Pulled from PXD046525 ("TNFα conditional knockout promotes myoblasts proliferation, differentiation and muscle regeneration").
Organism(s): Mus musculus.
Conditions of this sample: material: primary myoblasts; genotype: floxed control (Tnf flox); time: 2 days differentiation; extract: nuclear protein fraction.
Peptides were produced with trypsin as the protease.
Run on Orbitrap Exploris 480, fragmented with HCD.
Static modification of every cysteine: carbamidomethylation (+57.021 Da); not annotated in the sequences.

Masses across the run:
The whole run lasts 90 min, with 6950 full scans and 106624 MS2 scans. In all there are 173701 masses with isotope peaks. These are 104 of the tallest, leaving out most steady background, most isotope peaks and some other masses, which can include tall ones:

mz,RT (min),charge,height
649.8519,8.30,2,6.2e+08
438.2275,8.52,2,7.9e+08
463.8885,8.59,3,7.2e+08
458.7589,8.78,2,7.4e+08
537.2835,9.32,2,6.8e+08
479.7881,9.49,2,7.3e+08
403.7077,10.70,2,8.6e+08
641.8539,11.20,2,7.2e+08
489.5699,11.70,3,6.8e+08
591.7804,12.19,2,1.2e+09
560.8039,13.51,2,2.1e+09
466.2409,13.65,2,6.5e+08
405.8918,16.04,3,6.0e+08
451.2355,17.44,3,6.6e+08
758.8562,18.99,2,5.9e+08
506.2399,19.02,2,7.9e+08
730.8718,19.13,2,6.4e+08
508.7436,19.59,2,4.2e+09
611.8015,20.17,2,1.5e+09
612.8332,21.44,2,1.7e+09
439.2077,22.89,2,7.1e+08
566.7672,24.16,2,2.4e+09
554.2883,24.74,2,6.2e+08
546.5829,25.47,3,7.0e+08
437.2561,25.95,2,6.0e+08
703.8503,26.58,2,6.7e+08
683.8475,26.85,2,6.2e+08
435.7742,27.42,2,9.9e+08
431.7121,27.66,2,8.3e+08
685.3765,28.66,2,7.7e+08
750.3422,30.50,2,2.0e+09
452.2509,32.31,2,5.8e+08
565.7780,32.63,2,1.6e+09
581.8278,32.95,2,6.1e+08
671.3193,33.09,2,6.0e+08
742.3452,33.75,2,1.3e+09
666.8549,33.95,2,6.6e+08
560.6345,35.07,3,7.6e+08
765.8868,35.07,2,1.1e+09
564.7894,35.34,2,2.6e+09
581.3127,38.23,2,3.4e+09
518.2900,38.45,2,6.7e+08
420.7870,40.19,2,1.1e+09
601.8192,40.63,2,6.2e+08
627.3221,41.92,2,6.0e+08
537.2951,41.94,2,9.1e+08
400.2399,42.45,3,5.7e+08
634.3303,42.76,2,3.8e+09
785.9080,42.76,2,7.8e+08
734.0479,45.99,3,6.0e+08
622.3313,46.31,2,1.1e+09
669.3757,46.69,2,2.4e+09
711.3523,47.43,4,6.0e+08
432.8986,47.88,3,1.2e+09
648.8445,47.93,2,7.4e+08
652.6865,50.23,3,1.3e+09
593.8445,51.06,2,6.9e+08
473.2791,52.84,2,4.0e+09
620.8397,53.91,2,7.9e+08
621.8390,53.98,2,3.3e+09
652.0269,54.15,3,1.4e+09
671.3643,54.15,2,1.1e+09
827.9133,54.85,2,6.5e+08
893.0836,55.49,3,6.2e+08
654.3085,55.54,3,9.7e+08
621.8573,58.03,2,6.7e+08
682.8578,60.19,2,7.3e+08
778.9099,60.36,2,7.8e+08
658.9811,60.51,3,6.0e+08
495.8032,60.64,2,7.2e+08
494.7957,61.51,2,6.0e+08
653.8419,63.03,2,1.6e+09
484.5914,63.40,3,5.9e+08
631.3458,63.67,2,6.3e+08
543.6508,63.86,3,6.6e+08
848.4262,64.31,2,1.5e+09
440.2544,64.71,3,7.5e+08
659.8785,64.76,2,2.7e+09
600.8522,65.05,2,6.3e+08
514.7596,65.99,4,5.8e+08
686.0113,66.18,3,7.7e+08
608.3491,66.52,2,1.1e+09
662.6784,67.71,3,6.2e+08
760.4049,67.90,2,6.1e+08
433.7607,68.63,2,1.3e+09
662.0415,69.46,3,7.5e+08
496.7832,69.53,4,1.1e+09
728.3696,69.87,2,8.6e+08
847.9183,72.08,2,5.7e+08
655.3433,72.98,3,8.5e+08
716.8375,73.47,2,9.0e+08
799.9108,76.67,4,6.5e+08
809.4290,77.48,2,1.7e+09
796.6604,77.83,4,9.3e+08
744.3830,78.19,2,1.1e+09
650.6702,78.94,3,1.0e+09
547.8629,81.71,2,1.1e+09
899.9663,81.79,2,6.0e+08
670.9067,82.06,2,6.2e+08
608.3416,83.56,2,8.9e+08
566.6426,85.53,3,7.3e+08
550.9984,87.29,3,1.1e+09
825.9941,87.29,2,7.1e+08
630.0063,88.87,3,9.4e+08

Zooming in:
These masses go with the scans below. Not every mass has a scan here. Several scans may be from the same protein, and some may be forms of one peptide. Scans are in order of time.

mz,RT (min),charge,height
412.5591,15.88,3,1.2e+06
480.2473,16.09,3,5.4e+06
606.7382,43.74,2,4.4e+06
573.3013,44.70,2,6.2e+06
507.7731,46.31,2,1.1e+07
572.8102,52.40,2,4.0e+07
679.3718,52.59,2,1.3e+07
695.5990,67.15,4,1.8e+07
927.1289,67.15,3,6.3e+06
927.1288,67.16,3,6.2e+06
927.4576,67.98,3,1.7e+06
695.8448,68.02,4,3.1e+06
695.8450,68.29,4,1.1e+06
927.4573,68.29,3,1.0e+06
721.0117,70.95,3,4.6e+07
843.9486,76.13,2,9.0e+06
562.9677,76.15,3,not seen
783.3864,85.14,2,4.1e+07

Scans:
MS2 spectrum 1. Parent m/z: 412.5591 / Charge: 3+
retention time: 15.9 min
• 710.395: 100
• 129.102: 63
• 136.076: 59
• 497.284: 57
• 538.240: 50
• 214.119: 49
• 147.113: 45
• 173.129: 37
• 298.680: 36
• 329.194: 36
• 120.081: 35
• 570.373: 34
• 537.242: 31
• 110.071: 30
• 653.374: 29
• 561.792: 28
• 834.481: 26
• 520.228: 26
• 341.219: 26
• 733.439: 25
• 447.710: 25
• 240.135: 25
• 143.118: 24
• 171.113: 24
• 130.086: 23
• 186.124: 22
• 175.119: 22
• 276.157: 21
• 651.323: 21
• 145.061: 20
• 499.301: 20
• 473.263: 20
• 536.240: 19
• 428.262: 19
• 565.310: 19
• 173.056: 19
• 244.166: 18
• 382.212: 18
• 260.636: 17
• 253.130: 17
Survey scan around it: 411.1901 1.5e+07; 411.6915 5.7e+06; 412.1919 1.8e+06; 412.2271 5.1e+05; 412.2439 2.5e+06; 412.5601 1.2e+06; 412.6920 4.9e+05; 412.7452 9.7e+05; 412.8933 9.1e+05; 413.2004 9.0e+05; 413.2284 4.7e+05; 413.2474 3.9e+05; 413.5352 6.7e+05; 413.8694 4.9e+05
Interpreted peaks:
mz,ion
147.113,y1
244.166,y2
570.373,y5
733.439,y6
834.481,y7
561.792,y9 2+
129.102,y1-H2O
130.086,y1-NH3
473.263,y8-NH3 2+
136.076,immonium Y
Best hit: ICQTYGLRPK
Assignment confidence: very strong

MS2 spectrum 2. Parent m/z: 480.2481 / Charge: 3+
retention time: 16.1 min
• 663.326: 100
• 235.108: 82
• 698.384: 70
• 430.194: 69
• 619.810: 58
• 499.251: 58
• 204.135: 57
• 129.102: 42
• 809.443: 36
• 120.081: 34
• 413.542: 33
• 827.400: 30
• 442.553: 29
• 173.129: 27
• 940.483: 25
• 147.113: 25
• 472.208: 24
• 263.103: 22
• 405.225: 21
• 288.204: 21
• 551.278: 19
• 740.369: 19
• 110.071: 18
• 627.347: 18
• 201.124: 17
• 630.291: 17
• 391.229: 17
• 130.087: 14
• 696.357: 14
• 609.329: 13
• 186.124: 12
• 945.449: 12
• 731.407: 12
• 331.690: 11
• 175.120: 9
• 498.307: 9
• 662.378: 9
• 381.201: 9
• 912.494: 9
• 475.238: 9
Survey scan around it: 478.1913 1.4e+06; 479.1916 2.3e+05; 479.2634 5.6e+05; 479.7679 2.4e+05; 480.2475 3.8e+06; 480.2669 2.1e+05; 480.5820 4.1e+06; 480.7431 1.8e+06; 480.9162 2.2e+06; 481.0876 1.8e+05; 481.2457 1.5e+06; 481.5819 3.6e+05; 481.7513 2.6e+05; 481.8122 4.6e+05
Interpreted peaks:
mz,ion
147.113,y1
204.135,y2
499.251,y5
630.291,y6
945.449,y9
551.278,y10 2+
619.810,y11 2+
413.542,y11 3+
663.326,y12 2+
442.553,y12 3+
201.124,b2
662.378,b6
331.690,b6 2+
809.443,b7
405.225,b7 2+
940.483,b8
129.102,y1-H2O
130.087,y1-NH3
186.124,y2-H2O
173.129,a2
912.494,a8
381.201,int. SHR
110.071,immonium H
120.081,immonium F
Best hit: LSHRPAFMPS(-18.01)EGK
Assignment confidence: weak
Lower-ranked matches: LSHRPAFMPSE(-18.01)GK [very weak]
Too few site-determining ions to place the modification firmly.

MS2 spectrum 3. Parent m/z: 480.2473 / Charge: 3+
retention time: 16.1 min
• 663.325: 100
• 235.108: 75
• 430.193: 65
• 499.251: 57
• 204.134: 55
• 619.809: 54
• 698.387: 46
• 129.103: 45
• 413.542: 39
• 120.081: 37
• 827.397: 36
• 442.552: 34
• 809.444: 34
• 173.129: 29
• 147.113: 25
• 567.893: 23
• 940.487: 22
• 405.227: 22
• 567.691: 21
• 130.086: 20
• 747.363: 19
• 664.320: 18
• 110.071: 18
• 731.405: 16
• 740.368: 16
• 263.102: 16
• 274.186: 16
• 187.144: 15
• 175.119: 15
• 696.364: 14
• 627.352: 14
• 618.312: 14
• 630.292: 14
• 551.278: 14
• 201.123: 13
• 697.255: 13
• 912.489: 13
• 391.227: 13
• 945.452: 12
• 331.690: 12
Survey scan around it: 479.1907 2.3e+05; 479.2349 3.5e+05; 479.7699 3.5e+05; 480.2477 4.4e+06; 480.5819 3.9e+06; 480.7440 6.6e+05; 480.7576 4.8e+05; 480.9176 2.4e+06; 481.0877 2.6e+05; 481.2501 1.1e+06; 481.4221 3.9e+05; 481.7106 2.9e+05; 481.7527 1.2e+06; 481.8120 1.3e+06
Interpreted peaks:
mz,ion
147.113,y1
204.134,y2
499.251,y5
630.292,y6
945.452,y9
551.278,y10 2+
619.809,y11 2+
413.542,y11 3+
663.325,y12 2+
442.552,y12 3+
201.123,b2
331.690,b6 2+
809.444,b7
405.227,b7 2+
940.487,b8
129.103,y1-H2O
130.086,y1-NH3
173.129,a2
912.489,a8
110.071,immonium H
120.081,immonium F
Best hit: LSHRPAFMPS(-18.01)EGK
Assignment confidence: weak
Lower-ranked matches: LSHRPAFMPSE(-18.01)GK [very weak]
Too few site-determining ions to place the modification firmly.

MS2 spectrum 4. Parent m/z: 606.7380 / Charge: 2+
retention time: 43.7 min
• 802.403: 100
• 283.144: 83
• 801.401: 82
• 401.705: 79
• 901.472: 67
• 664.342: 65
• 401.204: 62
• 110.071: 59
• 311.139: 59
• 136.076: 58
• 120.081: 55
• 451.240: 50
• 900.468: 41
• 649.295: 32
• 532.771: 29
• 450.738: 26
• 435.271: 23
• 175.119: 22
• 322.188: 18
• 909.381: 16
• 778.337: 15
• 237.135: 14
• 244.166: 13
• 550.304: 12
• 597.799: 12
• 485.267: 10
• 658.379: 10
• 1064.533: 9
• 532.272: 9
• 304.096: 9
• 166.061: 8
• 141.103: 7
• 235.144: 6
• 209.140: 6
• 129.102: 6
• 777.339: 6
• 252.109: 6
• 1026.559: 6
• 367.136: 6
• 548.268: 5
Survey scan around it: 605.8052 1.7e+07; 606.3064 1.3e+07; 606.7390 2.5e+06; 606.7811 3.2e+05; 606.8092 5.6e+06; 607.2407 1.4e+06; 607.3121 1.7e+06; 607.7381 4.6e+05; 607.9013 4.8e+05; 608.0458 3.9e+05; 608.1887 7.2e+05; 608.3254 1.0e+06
Interpreted peaks:
mz,ion
175.119,y1
322.188,y2
649.295,y5
778.337,y6
909.381,y7
304.096,b3
120.081,immonium F
Best hit: N(+0.98)GMMEPDDFR
Assignment confidence: strong

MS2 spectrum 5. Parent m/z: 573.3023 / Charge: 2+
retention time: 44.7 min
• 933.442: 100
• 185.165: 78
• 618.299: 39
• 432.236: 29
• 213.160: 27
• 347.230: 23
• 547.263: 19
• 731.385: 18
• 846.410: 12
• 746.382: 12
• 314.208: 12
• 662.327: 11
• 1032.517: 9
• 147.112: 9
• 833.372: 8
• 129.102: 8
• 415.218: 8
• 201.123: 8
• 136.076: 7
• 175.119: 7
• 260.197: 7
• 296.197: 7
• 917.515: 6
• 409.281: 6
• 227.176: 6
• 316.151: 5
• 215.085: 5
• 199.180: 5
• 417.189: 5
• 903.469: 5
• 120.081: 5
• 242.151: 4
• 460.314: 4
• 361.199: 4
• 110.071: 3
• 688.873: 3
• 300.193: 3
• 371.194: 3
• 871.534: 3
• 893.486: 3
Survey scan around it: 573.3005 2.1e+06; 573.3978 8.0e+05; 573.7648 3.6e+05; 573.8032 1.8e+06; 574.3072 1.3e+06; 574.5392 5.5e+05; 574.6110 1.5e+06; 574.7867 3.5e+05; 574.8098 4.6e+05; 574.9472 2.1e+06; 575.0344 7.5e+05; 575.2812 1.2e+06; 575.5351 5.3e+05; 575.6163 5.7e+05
Interpreted peaks:
mz,ion
175.119,y1
361.199,y2
432.236,y3
547.263,y4
618.299,y5
731.385,y6
846.410,y7
933.442,y8
1032.517,y9
213.160,b2
300.193,b3
415.218,b4
185.165,a2
316.151,int. SDI
371.194,int. IAN(+0.98)A
Best hit: LVSDIAN(+0.98)AWR
Assignment confidence: very strong

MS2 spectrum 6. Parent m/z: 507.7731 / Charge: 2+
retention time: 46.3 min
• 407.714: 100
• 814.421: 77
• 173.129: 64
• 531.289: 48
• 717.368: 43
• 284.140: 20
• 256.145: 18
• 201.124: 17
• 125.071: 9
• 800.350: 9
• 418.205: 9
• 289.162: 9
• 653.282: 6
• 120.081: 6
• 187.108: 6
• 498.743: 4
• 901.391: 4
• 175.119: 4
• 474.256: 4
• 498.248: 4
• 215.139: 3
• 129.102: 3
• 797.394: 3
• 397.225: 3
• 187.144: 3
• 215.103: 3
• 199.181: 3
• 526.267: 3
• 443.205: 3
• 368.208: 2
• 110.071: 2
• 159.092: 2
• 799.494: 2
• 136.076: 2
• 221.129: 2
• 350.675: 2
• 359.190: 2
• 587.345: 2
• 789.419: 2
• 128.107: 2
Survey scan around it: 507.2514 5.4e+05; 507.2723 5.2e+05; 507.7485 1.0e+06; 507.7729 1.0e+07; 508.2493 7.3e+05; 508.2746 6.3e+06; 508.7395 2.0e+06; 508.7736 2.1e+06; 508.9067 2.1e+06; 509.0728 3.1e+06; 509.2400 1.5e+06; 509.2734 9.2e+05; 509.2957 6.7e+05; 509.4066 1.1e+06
Interpreted peaks:
mz,ion
175.119,y1
289.162,y2
418.205,y3
531.289,y4
717.368,y5
359.190,y5 2+
814.421,y6
407.714,y6 2+
201.124,b2
350.675,y5-NH3 2+
797.394,y6-NH3
173.129,a2
256.145,int. PW-CO
284.140,int. PW
397.225,int. PWL
526.267,int. PWLE
159.092,immonium W
Best hit: TVPWLENR
Assignment confidence: very strong

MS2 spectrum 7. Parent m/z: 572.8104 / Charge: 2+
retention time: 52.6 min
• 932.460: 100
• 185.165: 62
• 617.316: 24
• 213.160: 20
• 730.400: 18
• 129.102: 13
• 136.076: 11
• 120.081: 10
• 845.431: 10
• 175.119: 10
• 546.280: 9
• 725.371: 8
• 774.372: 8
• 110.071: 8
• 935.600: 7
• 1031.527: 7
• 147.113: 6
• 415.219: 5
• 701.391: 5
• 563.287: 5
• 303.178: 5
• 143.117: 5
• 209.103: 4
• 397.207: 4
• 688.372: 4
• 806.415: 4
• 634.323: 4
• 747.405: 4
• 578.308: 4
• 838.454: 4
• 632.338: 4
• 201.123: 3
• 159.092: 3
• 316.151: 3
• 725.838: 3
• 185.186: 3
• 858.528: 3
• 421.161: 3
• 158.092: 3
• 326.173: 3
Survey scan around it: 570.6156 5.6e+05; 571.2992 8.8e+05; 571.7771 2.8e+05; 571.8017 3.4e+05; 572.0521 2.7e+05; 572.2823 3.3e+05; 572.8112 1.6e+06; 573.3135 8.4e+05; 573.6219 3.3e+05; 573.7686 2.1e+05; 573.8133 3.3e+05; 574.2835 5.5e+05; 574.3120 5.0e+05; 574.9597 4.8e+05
Against scan 5, this peptide measures about 0.98 Da lighter. The peaks in common include that scan's b2, b4 and y1. Shifted by that mass: scan 5's y4 to 546.280, y5 to 617.316, y6 to 730.400, y7 to 845.431, y8 to 932.460.
Interpreted peaks:
mz,ion
175.119,y1
546.280,y4
617.316,y5
730.400,y6
845.431,y7
932.460,y8
1031.527,y9
213.160,b2
415.219,b4
158.092,y1-NH3
397.207,b4-H2O
185.165,a2
316.151,int. SDI
159.092,immonium W
Best hit: LVSDIANAWR
Assignment confidence: very strong

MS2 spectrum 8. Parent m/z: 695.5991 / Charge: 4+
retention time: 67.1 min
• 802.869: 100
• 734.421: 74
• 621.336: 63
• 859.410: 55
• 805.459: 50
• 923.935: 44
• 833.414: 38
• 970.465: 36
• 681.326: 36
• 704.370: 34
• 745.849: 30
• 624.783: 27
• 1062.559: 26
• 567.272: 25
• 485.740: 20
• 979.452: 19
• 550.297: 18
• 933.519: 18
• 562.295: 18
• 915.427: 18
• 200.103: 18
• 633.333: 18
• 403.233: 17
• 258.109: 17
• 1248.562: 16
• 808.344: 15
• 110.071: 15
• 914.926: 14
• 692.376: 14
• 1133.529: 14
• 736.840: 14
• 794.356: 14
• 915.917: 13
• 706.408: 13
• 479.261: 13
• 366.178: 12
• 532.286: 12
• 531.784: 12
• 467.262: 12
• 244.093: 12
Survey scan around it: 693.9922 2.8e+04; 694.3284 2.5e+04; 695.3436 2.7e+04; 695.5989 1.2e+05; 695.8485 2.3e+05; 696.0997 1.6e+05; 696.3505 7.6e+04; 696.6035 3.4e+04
Interpreted peaks:
mz,ion
562.295,y5
633.333,y6
704.370,y7
833.414,y8
970.465,y9
485.740,y9 2+
1133.529,y10
567.272,y10 2+
1248.562,y11
624.783,y11 2+
681.326,y12 2+
745.849,y13 2+
802.869,y14 2+
859.410,y15 2+
923.935,y16 2+
366.178,b3
479.261,b4
550.297,b5
621.336,b6
734.421,b7
805.459,b8
403.233,b8 2+
933.519,b9
467.262,b9 2+
1062.559,b10
531.784,b10 2+
736.840,y13-H2O 2+
794.356,y14-NH3 2+
914.926,y16-H2O 2+
915.427,y16-NH3 2+
979.452,y17-NH3 2+
532.286,b5-H2O
200.103,int. AQ
244.093,int. NE
258.109,int. QE
110.071,immonium H
Best hit: VEHIAALAQELNELDYHEAASVNSR
Assignment confidence: very strong

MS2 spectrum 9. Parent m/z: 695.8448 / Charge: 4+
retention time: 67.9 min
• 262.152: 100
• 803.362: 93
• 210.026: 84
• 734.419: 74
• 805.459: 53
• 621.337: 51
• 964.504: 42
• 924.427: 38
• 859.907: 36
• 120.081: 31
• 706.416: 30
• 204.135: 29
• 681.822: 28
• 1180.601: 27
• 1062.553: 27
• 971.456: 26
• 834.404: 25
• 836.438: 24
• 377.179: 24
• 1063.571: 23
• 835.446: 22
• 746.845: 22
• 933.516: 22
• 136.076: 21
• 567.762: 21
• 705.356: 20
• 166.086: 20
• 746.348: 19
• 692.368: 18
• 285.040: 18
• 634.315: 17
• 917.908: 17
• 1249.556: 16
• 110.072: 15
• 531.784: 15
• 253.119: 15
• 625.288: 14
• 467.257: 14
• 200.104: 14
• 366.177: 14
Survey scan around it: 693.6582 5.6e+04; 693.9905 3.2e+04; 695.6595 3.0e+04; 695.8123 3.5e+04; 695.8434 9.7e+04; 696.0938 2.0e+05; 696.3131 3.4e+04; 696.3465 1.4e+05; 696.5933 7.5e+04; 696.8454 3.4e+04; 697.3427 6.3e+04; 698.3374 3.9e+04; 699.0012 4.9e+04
Against scan 8, this peptide measures about 0.98 Da heavier. The peaks in common include that scan's b3, b6, b7, b8, b9, b9 2+, b10 and b10 2+. Moved by the same mass, divided by the ion's charge: that scan's y6 to 634.315, y7 to 705.356, y8 to 834.404, y9 to 971.456, y10 2+ to 567.762.
Interpreted peaks:
mz,ion
262.152,y2
377.179,y3
634.315,y6
705.356,y7
834.404,y8
971.456,y9
567.762,y10 2+
1249.556,y11
625.288,y11 2+
681.822,y12 2+
746.348,y13 2+
803.362,y14 2+
859.907,y15 2+
924.427,y16 2+
366.177,b3
621.337,b6
734.419,b7
805.459,b8
933.516,b9
467.257,b9 2+
1062.553,b10
531.784,b10 2+
200.104,int. AQ
110.072,immonium H
136.076,immonium Y
746.845,y13 2+ isotope
Best hit: VEHIAALAQELNELDYHEAASVN(+0.98)SR
Assignment confidence: very strong

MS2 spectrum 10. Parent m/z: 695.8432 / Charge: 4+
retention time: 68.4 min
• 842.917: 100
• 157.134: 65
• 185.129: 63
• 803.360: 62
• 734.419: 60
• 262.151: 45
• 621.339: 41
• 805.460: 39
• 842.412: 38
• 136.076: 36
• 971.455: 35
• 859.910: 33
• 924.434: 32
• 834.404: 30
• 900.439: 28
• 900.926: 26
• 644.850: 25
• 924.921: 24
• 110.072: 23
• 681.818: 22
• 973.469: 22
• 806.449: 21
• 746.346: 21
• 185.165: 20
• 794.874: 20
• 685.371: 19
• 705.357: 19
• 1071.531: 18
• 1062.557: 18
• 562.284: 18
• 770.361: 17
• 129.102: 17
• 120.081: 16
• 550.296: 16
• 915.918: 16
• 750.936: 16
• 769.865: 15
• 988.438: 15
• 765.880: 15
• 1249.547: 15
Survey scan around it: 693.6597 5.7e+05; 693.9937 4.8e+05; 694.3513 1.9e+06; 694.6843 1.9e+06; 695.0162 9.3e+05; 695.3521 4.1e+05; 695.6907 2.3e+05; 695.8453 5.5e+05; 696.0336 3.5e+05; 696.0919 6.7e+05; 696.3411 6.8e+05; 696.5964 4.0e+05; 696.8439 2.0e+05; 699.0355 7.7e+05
Same precursor as scan 9. Recurring here: that scan's y8, y9, y11, y12 2+, y13 2+, y14 2+, y15 2+ and y16 2+.
Interpreted peaks:
mz,ion
262.151,y2
705.357,y7
834.404,y8
971.455,y9
1249.547,y11
681.818,y12 2+
746.346,y13 2+
803.360,y14 2+
859.910,y15 2+
924.434,y16 2+
988.438,y17 2+
550.296,b5
621.339,b6
734.419,b7
805.460,b8
1062.557,b10
915.918,y16-NH3 2+
157.134,int. IA-CO
185.129,int. IA
110.072,immonium H
136.076,immonium Y
Best hit: VEHIAALAQELNELDYHEAASVN(+0.98)SR
Assignment confidence: very strong

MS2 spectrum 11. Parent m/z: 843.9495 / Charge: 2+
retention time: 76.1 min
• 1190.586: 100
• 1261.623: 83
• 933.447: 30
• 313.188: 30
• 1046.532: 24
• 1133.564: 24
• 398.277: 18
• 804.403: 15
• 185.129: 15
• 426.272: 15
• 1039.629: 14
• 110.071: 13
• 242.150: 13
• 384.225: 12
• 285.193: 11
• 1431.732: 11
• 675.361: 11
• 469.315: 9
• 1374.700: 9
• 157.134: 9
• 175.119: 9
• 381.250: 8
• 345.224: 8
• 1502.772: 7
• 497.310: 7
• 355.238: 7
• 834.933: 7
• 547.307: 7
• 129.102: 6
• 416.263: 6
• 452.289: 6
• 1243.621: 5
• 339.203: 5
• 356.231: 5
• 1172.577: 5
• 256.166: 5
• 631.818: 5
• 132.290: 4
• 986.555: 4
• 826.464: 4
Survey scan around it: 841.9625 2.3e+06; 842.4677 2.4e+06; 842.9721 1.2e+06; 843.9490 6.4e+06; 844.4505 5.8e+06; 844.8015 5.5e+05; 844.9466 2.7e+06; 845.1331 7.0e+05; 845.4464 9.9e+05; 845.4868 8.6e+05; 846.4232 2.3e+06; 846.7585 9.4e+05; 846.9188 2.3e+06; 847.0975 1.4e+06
Interpreted peaks:
mz,ion
175.119,y1
345.224,y3
416.263,y4
547.307,y5
675.361,y6
804.403,y7
933.447,y8
1046.532,y9
1133.564,y10
1190.586,y11
1261.623,y12
1374.700,y13
1431.732,y14
1502.772,y15
185.129,b2
256.166,b3
313.188,b4
426.272,b5
497.310,b6
1172.577,y11-H2O
1243.621,y12-H2O
157.134,a2
285.193,a4
398.277,a5
469.315,a6
242.150,int. AGL
Best hit: LAAGLAGSLEEQMAGLR
Assignment confidence: very strong

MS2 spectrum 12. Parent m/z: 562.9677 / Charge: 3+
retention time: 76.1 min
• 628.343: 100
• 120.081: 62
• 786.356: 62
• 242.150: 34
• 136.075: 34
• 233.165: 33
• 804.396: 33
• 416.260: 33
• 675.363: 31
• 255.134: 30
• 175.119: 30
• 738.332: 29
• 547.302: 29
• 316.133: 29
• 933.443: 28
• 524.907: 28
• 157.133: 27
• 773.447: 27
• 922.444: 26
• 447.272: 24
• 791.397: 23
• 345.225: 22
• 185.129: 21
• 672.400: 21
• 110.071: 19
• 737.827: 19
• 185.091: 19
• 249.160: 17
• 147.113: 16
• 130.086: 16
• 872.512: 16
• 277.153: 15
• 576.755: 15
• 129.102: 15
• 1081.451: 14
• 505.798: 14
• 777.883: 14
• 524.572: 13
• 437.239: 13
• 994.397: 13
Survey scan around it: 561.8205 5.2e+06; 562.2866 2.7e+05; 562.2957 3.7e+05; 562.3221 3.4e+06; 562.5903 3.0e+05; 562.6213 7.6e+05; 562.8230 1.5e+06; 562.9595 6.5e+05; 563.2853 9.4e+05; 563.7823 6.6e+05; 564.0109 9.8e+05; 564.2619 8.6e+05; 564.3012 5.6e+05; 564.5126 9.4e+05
The same neutral mass as scan 11, in a different charge state and at about the same time. Recurring here: that scan's b2, y1, y3, y4, y5, y6, y7 and y8.
Interpreted peaks:
mz,ion
175.119,y1
345.225,y3
416.260,y4
547.302,y5
675.363,y6
804.396,y7
933.443,y8
185.129,b2
157.133,a2
242.150,int. AGL
Best hit: LAAGLAGSLEEQMAGLR
Assignment confidence: very strong

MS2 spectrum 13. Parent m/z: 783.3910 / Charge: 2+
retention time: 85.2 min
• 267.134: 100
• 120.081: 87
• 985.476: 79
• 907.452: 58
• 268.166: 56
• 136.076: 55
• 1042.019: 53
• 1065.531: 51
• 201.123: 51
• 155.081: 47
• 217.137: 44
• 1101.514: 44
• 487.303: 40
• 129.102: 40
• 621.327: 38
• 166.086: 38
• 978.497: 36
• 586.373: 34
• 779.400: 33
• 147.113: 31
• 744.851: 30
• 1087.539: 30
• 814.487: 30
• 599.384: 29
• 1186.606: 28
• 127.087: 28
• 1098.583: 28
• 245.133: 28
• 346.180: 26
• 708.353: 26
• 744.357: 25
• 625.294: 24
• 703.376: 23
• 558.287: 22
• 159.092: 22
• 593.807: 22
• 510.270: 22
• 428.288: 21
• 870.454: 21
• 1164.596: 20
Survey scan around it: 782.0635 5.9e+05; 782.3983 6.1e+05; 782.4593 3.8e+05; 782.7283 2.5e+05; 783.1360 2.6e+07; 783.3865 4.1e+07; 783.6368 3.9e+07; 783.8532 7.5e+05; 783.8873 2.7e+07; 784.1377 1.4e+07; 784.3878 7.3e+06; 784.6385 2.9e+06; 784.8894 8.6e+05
Interpreted peaks:
mz,ion
166.086,y1
267.134,y2
245.133,b2
346.180,b3
1101.514,b11
217.137,a2
510.270,int. PNAAGV
120.081,immonium F
Best hit: IMTMVDPNAAGVVTF
Assignment confidence: moderate

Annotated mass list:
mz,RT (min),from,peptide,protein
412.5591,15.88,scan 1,ICQTYGLRPK,Actn3
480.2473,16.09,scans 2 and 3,LSHRPAFMPS(-18.01)EGK (site uncertain),Actn3
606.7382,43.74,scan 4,N(+0.98)GMMEPDDFR,Actn3
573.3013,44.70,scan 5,LVSDIAN(+0.98)AWR,Actn3
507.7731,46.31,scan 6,TVPWLENR,Actn3
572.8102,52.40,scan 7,LVSDIANAWR,Actn3
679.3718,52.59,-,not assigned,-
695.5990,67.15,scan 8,VEHIAALAQELNELDYHEAASVNSR,Actn3
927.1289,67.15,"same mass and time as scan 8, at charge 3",VEHIAALAQELNELDYHEAASVNSR,Actn3
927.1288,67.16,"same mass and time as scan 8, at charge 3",VEHIAALAQELNELDYHEAASVNSR,Actn3
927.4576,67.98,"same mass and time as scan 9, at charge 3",VEHIAALAQELNELDYHEAASVN(+0.98)SR,Actn3
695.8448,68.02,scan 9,VEHIAALAQELNELDYHEAASVN(+0.98)SR,Actn3
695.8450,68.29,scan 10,VEHIAALAQELNELDYHEAASVN(+0.98)SR,Actn3
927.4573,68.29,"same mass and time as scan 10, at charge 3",VEHIAALAQELNELDYHEAASVN(+0.98)SR,Actn3
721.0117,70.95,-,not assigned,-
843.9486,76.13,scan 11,LAAGLAGSLEEQMAGLR,Actn3
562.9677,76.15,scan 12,LAAGLAGSLEEQMAGLR,Actn3
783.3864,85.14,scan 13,IMTMVDPNAAGVVTF (uncertain),"Actn3, if the peptide is right"

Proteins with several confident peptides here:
- Scans 1, 2, 3, 4, 5, 6, 7, 8, 9, 10, 11 and 12: 7 peptides of Alpha-actinin-3 (Actn3, O88990). These scans cover residues 306-313, 360-382, 464-488, 591-600, 669-685 and 776-785 of its 900 residues. Scan 13 may belong here too.